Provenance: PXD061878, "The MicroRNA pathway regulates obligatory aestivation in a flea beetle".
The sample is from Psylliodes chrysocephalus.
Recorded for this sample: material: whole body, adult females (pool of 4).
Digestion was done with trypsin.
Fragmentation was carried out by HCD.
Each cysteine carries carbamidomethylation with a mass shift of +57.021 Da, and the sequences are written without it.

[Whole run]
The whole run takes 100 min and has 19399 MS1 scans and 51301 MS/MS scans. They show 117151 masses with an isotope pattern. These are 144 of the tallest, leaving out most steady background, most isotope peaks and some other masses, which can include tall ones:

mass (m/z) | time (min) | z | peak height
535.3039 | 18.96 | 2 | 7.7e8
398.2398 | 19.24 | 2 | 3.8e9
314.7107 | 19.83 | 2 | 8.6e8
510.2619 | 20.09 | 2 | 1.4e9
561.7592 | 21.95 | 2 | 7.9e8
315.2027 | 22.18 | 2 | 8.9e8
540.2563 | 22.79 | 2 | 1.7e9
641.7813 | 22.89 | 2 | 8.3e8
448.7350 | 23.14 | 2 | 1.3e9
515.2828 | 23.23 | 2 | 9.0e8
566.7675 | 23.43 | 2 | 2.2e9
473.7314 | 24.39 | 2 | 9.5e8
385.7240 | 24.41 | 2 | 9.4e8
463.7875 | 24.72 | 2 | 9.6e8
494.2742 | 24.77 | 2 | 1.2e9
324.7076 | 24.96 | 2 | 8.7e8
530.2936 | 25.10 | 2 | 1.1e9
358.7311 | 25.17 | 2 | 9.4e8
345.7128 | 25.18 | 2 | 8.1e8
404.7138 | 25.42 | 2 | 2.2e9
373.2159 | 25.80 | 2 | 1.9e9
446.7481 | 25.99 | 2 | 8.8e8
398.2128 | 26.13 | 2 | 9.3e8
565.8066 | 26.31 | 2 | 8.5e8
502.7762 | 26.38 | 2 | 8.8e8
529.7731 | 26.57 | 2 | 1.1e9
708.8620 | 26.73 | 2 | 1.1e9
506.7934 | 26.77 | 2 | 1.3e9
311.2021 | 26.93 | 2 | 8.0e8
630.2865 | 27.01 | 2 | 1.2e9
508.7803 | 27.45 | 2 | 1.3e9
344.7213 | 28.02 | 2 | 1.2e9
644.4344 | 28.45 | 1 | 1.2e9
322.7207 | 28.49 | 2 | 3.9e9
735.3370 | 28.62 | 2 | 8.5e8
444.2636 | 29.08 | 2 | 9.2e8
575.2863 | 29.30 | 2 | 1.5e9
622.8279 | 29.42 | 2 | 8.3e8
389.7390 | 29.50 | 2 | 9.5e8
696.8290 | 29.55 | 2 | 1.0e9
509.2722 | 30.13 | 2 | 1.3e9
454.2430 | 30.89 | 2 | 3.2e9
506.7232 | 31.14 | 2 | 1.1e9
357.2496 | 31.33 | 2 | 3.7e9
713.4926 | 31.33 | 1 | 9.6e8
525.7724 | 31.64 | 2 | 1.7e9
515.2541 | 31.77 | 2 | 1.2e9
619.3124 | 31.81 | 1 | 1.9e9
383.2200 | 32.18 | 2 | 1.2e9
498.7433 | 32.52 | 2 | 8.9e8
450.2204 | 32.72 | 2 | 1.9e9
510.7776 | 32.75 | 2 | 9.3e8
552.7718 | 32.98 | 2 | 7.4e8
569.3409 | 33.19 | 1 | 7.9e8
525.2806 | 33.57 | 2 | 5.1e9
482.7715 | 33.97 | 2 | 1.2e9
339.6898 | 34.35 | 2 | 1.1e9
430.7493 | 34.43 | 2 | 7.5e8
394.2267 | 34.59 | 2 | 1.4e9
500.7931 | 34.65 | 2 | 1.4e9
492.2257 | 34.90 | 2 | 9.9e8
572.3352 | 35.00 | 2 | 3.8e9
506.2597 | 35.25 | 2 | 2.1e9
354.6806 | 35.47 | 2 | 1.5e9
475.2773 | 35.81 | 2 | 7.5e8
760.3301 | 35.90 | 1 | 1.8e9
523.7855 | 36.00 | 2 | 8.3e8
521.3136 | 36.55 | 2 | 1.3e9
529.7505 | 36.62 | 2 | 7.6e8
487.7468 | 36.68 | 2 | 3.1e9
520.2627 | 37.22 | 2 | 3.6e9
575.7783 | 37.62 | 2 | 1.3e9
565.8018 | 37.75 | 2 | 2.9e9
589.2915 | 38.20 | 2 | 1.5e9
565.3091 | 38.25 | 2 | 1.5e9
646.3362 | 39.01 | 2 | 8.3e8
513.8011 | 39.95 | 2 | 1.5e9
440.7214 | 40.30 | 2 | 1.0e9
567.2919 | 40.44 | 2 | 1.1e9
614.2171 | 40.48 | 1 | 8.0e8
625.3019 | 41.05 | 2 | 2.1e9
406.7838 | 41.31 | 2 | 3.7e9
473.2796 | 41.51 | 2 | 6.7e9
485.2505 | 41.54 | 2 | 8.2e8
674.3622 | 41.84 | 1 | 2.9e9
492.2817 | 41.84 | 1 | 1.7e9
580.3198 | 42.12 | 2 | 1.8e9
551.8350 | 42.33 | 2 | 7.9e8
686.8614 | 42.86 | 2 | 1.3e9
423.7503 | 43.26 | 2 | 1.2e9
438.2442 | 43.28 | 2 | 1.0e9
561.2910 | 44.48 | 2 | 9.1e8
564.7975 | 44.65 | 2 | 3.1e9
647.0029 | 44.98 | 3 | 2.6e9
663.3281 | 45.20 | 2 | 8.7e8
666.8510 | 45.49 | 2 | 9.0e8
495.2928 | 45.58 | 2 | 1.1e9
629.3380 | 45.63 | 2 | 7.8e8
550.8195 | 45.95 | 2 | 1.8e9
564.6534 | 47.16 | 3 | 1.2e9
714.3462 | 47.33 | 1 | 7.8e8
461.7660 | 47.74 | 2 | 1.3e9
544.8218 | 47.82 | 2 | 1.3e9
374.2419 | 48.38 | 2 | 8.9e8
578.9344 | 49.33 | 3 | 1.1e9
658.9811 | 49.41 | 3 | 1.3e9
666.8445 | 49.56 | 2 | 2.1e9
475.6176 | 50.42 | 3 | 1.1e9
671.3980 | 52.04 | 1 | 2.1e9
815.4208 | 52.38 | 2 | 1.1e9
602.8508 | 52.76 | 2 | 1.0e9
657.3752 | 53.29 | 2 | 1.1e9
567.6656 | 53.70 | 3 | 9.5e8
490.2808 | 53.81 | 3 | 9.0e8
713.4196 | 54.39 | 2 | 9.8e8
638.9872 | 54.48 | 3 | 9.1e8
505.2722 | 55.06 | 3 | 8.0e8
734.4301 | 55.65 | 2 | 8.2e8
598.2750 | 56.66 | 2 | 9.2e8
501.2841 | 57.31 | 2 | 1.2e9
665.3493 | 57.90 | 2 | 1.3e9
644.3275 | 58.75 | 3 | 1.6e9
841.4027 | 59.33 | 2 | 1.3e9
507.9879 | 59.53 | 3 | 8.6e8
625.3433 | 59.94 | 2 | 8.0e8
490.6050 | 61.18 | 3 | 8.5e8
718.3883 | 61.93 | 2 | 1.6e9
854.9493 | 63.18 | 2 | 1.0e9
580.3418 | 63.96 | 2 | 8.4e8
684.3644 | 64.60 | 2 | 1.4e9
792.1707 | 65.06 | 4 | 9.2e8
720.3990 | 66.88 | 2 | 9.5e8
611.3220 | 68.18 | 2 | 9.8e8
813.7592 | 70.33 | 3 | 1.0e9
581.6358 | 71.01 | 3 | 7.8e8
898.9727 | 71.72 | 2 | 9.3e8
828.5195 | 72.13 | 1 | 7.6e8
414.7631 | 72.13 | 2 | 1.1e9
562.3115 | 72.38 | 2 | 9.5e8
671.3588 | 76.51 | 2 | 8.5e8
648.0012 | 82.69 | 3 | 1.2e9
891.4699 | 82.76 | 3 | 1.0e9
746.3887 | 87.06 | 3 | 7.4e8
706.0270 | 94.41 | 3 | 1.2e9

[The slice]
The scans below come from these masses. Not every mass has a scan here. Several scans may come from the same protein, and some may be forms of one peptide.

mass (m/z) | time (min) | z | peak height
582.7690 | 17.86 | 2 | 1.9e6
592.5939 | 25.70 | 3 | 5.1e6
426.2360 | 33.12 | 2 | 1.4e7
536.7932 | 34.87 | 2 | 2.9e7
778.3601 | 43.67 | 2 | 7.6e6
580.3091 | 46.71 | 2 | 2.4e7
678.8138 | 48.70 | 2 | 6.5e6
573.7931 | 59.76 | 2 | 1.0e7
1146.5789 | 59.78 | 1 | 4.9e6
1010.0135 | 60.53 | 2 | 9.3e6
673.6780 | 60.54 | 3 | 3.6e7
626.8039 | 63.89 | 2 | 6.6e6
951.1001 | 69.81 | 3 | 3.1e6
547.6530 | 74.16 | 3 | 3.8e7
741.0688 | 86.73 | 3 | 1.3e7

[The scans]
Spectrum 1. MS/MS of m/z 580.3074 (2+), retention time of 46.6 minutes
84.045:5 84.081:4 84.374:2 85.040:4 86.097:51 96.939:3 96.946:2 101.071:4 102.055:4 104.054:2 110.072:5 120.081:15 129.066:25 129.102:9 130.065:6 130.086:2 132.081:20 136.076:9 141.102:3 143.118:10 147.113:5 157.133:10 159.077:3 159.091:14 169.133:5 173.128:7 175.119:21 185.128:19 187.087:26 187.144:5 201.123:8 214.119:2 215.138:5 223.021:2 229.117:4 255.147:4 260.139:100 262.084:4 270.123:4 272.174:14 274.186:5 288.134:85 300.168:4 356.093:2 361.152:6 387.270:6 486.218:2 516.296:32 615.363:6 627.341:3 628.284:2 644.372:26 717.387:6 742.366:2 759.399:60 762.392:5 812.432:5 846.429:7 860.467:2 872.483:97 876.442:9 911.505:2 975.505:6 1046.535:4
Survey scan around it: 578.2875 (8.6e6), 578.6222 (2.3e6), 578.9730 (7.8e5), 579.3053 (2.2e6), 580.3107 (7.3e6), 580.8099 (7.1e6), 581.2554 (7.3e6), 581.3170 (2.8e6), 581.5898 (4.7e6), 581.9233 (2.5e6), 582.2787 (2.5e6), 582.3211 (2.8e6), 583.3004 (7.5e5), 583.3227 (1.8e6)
Candidate: TWIDQELVR 99%
Protein: Phenoloxidase-activating factor 2 (PSYICH_LOCUS8961, A0A9P0GCY6)
Matched peaks:
- 175.12: y1
- 274.19: y2
- 387.27: y3
- 644.37: y5
- 759.40: y6
- 872.48: y7
- 288.13: b2
- 627.34: y5-NH3
- 742.37: y6-NH3
- 270.12: b2-H2O
- 260.14: a2
- 201.12: internal-ID-CO
- 229.12: internal-ID
- 486.22: internal-IDQE
- 84.05: E-H2O immonium
- 86.10: L/I immonium
- 101.07: Q immonium
- 102.06: E immonium
- 159.09: W immonium

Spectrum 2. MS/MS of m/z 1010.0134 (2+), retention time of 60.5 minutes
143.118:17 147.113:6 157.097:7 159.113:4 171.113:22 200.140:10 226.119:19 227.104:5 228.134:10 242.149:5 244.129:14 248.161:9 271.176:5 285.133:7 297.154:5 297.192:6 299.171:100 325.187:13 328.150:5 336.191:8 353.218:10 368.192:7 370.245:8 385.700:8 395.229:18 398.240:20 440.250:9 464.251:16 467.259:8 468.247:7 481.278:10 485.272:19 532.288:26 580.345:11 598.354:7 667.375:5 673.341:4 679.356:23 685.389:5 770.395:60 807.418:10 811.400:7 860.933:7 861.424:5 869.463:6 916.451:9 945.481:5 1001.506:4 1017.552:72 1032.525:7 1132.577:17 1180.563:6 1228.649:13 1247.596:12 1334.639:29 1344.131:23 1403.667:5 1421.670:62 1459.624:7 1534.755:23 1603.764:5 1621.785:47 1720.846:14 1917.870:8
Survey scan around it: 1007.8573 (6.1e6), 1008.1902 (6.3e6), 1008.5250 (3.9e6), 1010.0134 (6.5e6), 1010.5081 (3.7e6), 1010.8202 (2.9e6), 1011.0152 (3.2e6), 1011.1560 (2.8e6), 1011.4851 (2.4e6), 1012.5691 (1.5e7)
Candidate: GLQVSLSSDDPLQFHFTK 99%
Protein: AMP deaminase (PSYICH_LOCUS11992, A0A9P0D8Z4)
Matched peaks:
- 147.11: y1
- 248.16: y2
- 395.23: y3
- 532.29: y4
- 679.36: y5
- 807.42: y6
- 1017.55: y8
- 1132.58: y9
- 1247.60: y10
- 1334.64: y11
- 1421.67: y12
- 1534.76: y13
- 1621.79: y14
- 811.40: y14^2
- 1720.85: y15
- 860.93: y15^2
- 171.11: b2
- 299.17: b3
- 398.24: b4
- 485.27: b5
- 598.35: b6
- 685.39: b7
- 1403.67: y12-H2O
- 1603.76: y14-H2O
- 916.45: y16-NH3^2
- 467.26: b5-H2O
- 468.25: b5-NH3
- 580.35: b6-H2O
- 667.38: b7-H2O
- 143.12: a2
- 271.18: a3
- 370.25: a4
- 1001.51: precursor-NH3^2
- 200.14: internal-QV-CO
- 228.13: internal-QV
- 242.15: internal-LQ
- 285.13: internal-FH
- 770.40: internal-PLQFHF

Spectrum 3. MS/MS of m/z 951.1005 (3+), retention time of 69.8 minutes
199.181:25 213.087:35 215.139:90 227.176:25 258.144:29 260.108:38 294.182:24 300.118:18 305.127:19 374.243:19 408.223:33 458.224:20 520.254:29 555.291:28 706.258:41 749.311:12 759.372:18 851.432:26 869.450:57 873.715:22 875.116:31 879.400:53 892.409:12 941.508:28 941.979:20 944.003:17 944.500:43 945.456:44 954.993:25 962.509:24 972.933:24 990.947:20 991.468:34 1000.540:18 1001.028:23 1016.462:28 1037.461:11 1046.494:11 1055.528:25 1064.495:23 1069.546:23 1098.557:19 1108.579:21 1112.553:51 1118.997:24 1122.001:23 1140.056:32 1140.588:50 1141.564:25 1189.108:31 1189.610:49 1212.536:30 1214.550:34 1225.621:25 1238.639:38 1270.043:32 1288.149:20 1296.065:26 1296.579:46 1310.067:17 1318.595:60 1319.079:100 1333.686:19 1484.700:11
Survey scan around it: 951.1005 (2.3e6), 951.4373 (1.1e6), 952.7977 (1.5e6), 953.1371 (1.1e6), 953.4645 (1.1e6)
Candidate: unidentified

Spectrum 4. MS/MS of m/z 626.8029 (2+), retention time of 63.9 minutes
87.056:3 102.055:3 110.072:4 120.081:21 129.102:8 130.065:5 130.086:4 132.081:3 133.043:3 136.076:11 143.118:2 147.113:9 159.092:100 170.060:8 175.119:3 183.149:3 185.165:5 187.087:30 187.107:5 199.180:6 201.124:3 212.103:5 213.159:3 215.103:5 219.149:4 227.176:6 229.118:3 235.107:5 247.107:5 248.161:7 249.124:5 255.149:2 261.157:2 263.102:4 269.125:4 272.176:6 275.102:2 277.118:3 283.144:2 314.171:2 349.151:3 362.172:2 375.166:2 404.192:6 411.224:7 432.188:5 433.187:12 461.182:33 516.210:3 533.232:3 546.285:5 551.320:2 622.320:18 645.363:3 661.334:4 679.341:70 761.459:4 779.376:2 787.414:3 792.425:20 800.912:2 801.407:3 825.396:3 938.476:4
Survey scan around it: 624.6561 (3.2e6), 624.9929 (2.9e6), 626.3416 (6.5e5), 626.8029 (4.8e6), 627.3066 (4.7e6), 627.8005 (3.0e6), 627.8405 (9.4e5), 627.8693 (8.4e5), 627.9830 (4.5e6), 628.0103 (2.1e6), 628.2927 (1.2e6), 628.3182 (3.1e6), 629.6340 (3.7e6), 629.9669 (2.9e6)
Candidate: (-17.03)-QYWLGPNYTK 99%
Protein: AMP deaminase (PSYICH_LOCUS11992, A0A9P0D8Z4)
Matched peaks:
- 147.11: y1
- 248.16: y2
- 411.22: y3
- 622.32: y5
- 679.34: y6
- 792.43: y7
- 275.10: b2
- 461.18: b3
- 129.10: y1-H2O
- 130.09: y1-NH3
- 661.33: y6-H2O
- 247.11: a2
- 433.19: a3
- 212.10: internal-PN
- 269.13: internal-GPN
- 375.17: internal-PNY
- 432.19: internal-GPNY
- 87.06: N immonium
- 136.08: Y immonium
- 159.09: W immonium

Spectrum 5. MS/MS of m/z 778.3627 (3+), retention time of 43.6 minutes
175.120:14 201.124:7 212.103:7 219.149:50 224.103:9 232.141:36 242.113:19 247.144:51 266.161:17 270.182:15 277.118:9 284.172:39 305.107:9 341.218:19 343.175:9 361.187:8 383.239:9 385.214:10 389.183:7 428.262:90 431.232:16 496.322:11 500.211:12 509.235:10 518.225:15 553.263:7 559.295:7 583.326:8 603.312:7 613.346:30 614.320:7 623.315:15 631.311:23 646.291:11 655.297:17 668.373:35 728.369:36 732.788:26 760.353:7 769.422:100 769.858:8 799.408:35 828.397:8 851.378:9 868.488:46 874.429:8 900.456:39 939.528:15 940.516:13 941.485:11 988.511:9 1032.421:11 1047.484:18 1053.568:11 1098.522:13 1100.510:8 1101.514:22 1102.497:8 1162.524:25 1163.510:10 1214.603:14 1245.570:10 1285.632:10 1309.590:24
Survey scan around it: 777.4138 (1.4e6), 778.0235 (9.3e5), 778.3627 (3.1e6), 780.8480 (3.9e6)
Candidate: GPSFEINDGNCSNAVTGDLVHK selected as M+2 45%; or GPSFEINDGN(+0.98)CSNAVTGDLVHK selected as M+1 35%; or GPSFEIN(+0.98)DGNCSNAVTGDLVHK selected as M+1 20%
Deamidation and a 13C precursor both add about 1 Da.
Protein: a variant or close relative of Salivary secreted peptide (PSYICH_LOCUS6172, A0A9P0GA05)
Matched peaks under the best match:
- 284.17: y2
- 383.24: y3
- 496.32: y4
- 668.37: y6
- 769.42: y7
- 385.21: y7^2
- 868.49: y8
- 939.53: y9
- 1053.57: y10
- 242.11: b3
- 389.18: b4
- 518.23: b5
- 631.31: b6
- 266.16: y2-H2O
- 224.10: b3-H2O
- 500.21: b5-H2O
- 361.19: a4
- 603.31: a6

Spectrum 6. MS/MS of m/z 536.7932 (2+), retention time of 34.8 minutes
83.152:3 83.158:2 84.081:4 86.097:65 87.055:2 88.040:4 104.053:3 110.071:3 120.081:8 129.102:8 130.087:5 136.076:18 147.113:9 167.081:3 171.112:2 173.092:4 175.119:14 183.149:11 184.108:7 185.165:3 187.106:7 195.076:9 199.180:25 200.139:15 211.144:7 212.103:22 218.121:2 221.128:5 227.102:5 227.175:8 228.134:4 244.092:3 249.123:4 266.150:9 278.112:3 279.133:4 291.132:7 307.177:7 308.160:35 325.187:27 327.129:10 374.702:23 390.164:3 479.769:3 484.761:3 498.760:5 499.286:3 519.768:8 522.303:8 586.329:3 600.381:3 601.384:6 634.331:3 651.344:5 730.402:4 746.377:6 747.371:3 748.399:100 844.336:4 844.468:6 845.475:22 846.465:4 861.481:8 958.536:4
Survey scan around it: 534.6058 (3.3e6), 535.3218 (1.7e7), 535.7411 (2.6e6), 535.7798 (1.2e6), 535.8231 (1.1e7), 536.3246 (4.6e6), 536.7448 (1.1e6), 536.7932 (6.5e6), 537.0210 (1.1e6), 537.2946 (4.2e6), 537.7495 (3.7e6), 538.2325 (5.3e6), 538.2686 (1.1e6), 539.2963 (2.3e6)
Candidate: NPLPEYLAR 99%
Protein: AMP deaminase (PSYICH_LOCUS11992, A0A9P0D8Z4)
Matched peaks:
- 175.12: y1
- 522.30: y4
- 651.34: y5
- 748.40: y6
- 374.70: y6^2
- 861.48: y7
- 958.54: y8
- 479.77: y8^2
- 212.10: b2
- 325.19: b3
- 195.08: b2-NH3
- 307.18: b3-H2O
- 308.16: b3-NH3
- 87.06: a1
- 184.11: a2
- 183.15: internal-PL-CO
- 211.14: internal-PL
- 227.10: internal-PE
- 390.16: internal-PEY
- 86.10: L/I immonium
- 136.08: Y immonium

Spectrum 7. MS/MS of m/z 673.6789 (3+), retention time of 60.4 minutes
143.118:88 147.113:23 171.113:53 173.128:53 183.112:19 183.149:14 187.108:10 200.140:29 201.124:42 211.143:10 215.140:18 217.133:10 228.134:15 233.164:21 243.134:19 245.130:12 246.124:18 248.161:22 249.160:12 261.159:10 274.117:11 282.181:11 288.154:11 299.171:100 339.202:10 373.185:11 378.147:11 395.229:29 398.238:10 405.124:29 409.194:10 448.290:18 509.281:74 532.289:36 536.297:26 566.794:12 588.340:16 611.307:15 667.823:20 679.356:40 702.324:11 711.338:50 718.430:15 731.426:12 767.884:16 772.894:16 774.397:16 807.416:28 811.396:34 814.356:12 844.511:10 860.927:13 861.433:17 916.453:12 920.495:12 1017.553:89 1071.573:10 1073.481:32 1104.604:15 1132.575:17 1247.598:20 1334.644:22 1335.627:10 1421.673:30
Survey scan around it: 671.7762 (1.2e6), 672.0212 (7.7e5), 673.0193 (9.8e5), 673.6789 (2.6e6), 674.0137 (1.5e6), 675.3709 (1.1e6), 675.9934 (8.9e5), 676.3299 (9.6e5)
Same neutral mass as scan 2, in a different charge state and at about the same time. Recurring here: scan 2's y6, y8, y9, y10, y11, y12, y14^2 and y15^2.
Candidate: GLQVSLSSDDPLQFHFTK 99%
Protein: AMP deaminase (PSYICH_LOCUS11992, A0A9P0D8Z4)
Matched peaks:
- 147.11: y1
- 248.16: y2
- 395.23: y3
- 532.29: y4
- 679.36: y5
- 807.42: y6
- 920.50: y7
- 1017.55: y8
- 509.28: y8^2
- 1132.58: y9
- 566.79: y9^2
- 1247.60: y10
- 1334.64: y11
- 667.82: y11^2
- 1421.67: y12
- 711.34: y12^2
- 767.88: y13^2
- 811.40: y14^2
- 860.93: y15^2
- 171.11: b2
- 299.17: b3
- 398.24: b4
- 916.45: y16-NH3^2
- 143.12: a2
- 173.13: internal-SL-CO
- 183.11: internal-SL-H2O
- 183.15: internal-PL-CO
- 187.11: internal-VS
- 200.14: internal-QV-CO
- 201.12: internal-SL
- 211.14: internal-PL
- 228.13: internal-QV
- 288.15: internal-SLS
- 339.20: internal-PLQ
- 405.12: internal-SSDD
- 861.43: y15^2 13C

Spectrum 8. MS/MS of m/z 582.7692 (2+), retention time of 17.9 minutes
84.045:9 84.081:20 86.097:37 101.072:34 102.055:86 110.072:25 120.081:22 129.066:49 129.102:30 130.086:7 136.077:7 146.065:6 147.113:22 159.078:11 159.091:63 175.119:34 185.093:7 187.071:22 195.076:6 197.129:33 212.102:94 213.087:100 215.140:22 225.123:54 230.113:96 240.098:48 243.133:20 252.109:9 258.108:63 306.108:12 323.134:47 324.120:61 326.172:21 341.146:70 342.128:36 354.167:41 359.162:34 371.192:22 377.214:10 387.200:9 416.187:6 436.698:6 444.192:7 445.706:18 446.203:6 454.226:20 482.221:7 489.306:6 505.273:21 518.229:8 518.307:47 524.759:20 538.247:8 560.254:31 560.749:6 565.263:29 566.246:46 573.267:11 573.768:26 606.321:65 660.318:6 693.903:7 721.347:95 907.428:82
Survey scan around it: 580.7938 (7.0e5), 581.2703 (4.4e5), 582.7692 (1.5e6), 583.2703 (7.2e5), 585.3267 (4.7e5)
Candidate: AGEWDTQTTR 99%
Protein: Phenoloxidase-activating factor 2 (PSYICH_LOCUS8961, A0A9P0GCY6)
Matched peaks:
- 175.12: y1
- 377.21: y3
- 505.27: y4
- 606.32: y5
- 721.35: y6
- 907.43: y7
- 129.07: b2
- 258.11: b3
- 444.19: b4
- 445.71: y7-NH3^2
- 538.25: y9-H2O^2
- 240.10: b3-H2O
- 101.07: a2
- 230.11: a3
- 573.77: precursor-H2O^2
- 84.05: E-H2O immonium
- 102.06: E immonium
- 159.09: W immonium

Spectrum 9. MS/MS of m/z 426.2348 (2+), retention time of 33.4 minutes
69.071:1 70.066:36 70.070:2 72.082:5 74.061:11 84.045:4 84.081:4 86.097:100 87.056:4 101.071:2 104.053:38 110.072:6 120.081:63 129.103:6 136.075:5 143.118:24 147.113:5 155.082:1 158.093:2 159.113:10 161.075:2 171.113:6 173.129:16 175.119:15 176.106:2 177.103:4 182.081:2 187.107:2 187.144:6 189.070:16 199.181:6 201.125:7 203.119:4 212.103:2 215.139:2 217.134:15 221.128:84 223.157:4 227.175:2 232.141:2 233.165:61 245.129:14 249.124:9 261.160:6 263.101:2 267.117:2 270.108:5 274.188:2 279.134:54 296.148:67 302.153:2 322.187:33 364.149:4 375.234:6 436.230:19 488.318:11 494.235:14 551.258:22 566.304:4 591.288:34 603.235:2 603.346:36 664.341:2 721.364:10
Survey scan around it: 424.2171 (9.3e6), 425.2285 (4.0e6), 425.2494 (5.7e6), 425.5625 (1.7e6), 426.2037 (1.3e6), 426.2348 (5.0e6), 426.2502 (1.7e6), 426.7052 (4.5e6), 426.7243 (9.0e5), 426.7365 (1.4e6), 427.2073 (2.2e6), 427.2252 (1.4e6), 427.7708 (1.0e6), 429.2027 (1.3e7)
Candidate: TFDLTVR 98%
Protein: Phenoloxidase-activating factor 2 (PSYICH_LOCUS8961, A0A9P0GCY6)
Matched peaks:
- 175.12: y1
- 274.19: y2
- 375.23: y3
- 488.32: y4
- 603.35: y5
- 249.12: b2
- 364.15: b3
- 158.09: y1-NH3
- 74.06: a1
- 221.13: a2
- 72.08: V immonium
- 86.10: L/I immonium
- 120.08: F immonium

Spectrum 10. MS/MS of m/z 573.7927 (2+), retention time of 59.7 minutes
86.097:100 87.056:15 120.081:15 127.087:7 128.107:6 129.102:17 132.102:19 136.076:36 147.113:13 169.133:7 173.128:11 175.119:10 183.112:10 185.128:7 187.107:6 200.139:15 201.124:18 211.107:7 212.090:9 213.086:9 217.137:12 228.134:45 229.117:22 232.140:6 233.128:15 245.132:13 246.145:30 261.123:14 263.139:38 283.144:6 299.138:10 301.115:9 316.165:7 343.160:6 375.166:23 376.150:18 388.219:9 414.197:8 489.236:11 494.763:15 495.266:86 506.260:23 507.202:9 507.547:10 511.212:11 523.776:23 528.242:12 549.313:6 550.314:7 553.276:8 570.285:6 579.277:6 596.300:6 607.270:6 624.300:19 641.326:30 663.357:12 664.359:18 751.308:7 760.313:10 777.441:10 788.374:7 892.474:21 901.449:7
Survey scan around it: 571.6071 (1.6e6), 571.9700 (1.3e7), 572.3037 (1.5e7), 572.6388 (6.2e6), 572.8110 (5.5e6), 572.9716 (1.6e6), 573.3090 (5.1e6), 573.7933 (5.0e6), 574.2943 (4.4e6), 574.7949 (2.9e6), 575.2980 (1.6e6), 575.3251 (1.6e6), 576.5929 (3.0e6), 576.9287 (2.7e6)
Candidate: LNIDNAPYNL 99%
Protein: Phenoloxidase-activating factor 2 (PSYICH_LOCUS8961, A0A9P0GCY6)
Matched peaks:
- 132.10: y1
- 246.15: y2
- 506.26: y4
- 228.13: b2
- 570.29: b5
- 641.33: b6
- 901.45: b8
- 229.12: y2-NH3
- 489.24: y4-NH3
- 211.11: b2-NH3
- 624.30: b6-NH3
- 200.14: a2
- 301.12: internal-DNA
- 343.16: internal-NID
- 375.17: internal-PYN
- 414.20: internal-IDNA
- 86.10: L/I immonium
- 87.06: N immonium
- 136.08: Y immonium

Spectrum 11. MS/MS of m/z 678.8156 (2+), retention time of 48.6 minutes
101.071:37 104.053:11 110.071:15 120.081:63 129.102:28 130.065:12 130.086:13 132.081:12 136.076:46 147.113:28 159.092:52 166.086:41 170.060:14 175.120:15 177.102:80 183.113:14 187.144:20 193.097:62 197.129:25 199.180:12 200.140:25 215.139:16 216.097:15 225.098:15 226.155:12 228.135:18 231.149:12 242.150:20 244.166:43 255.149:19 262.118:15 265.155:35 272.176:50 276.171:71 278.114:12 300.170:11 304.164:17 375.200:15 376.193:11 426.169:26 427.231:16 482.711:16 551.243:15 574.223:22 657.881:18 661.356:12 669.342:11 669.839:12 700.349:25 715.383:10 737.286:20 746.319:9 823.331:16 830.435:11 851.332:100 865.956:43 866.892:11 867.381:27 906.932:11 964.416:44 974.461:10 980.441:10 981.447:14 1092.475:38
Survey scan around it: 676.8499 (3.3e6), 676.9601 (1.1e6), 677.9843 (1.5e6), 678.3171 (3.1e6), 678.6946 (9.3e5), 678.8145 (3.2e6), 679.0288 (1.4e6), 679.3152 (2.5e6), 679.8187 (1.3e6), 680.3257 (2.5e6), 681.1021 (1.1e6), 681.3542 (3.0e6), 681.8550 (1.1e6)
Candidate: SHGYEYNIQVF 99%
Protein: Salivary secreted peptide (PSYICH_LOCUS6172, A0A9P0GA05)
Matched peaks:
- 166.09: y1
- 265.16: y2
- 225.10: b2
- 574.22: b5
- 737.29: b6
- 851.33: b7
- 426.17: b7^2
- 964.42: b8
- 482.71: b8^2
- 1092.48: b9
- 375.20: y3-H2O
- 823.33: a7
- 101.07: Q immonium
- 110.07: H immonium
- 120.08: F immonium
- 136.08: Y immonium

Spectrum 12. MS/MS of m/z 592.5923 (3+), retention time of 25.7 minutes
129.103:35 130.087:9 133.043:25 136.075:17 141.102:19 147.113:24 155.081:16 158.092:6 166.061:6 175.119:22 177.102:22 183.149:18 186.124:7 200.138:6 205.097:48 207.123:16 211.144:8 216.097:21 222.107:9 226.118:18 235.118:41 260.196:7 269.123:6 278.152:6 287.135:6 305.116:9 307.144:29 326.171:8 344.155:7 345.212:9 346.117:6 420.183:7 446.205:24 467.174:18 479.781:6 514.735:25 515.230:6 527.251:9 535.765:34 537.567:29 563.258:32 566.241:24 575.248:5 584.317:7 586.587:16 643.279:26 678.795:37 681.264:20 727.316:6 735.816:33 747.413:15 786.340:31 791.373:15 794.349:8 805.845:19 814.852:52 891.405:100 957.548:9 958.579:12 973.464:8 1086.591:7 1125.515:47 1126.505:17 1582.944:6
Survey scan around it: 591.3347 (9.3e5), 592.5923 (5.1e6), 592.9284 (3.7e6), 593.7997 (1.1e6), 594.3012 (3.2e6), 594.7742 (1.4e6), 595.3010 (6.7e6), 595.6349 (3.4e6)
Candidate: FGTNACPHPLDVCCK 99%
Protein: Phenoloxidase-activating factor 2 (PSYICH_LOCUS8961, A0A9P0GCY6)
Matched peaks:
- 147.11: y1
- 307.14: y2
- 467.17: y3
- 566.24: y4
- 681.26: y5
- 794.35: y6
- 891.41: y7
- 446.21: y7^2
- 514.74: y8^2
- 1125.52: y9
- 563.26: y9^2
- 643.28: y10^2
- 678.80: y11^2
- 735.82: y12^2
- 786.34: y13^2
- 814.85: y14^2
- 205.10: b2
- 420.18: b4
- 129.10: y1-H2O
- 130.09: y1-NH3
- 805.85: y14-H2O^2
- 177.10: a2
- 278.15: a3
- 586.59: precursor-H2O^3
- 183.15: internal-PL-CO
- 207.12: internal-PH-CO
- 211.14: internal-PL
- 216.10: internal-TN
- 235.12: internal-PH
- 269.12: internal-TNA-H2O
- 287.14: internal-TNA
- 326.17: internal-PLD
- 344.16: internal-GTNA
- 346.12: internal-NAC
- 133.04: C(cam) immonium

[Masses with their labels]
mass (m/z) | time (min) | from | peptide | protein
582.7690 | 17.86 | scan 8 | AGEWDTQTTR | Phenoloxidase-activating factor 2 (A0A9P0GCY6)
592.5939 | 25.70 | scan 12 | FGTNACPHPLDVCCK | Phenoloxidase-activating factor 2 (A0A9P0GCY6)
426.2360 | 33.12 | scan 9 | TFDLTVR | Phenoloxidase-activating factor 2 (A0A9P0GCY6)
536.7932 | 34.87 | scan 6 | NPLPEYLAR | AMP deaminase (A0A9P0D8Z4)
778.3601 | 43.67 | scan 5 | GPSFEINDGNCSNAVTGDLVHK selected as M+2 (uncertain) | a variant or close relative of Salivary secreted peptide (A0A9P0GA05)
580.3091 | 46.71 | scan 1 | TWIDQELVR | Phenoloxidase-activating factor 2 (A0A9P0GCY6)
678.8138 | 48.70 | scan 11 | SHGYEYNIQVF | Salivary secreted peptide (A0A9P0GA05)
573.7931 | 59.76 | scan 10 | LNIDNAPYNL | Phenoloxidase-activating factor 2 (A0A9P0GCY6)
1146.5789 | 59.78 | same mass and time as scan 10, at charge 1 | LNIDNAPYNL | Phenoloxidase-activating factor 2 (A0A9P0GCY6)
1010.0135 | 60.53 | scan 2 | GLQVSLSSDDPLQFHFTK | AMP deaminase (A0A9P0D8Z4)
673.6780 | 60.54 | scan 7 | GLQVSLSSDDPLQFHFTK | AMP deaminase (A0A9P0D8Z4)
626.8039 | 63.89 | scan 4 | (-17.03)-QYWLGPNYTK | AMP deaminase (A0A9P0D8Z4)
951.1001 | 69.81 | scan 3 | not assigned | -
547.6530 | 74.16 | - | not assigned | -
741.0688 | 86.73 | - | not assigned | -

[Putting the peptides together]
- Scans 1, 8, 9, 10 and 12: 5 peptides of Phenoloxidase-activating factor 2 (PSYICH_LOCUS8961, A0A9P0GCY6). These scans cover residues 113-127, 261-277 and 449-467 of its 467 residues.
- Scans 2, 4, 6 and 7: 3 peptides of AMP deaminase (PSYICH_LOCUS11992, A0A9P0D8Z4). These scans cover residues 622-648 and 688-697 of its 742 residues.
- Scans 5 and 11: 2 peptides of Salivary secreted peptide (PSYICH_LOCUS6172, A0A9P0GA05) or of its close relatives.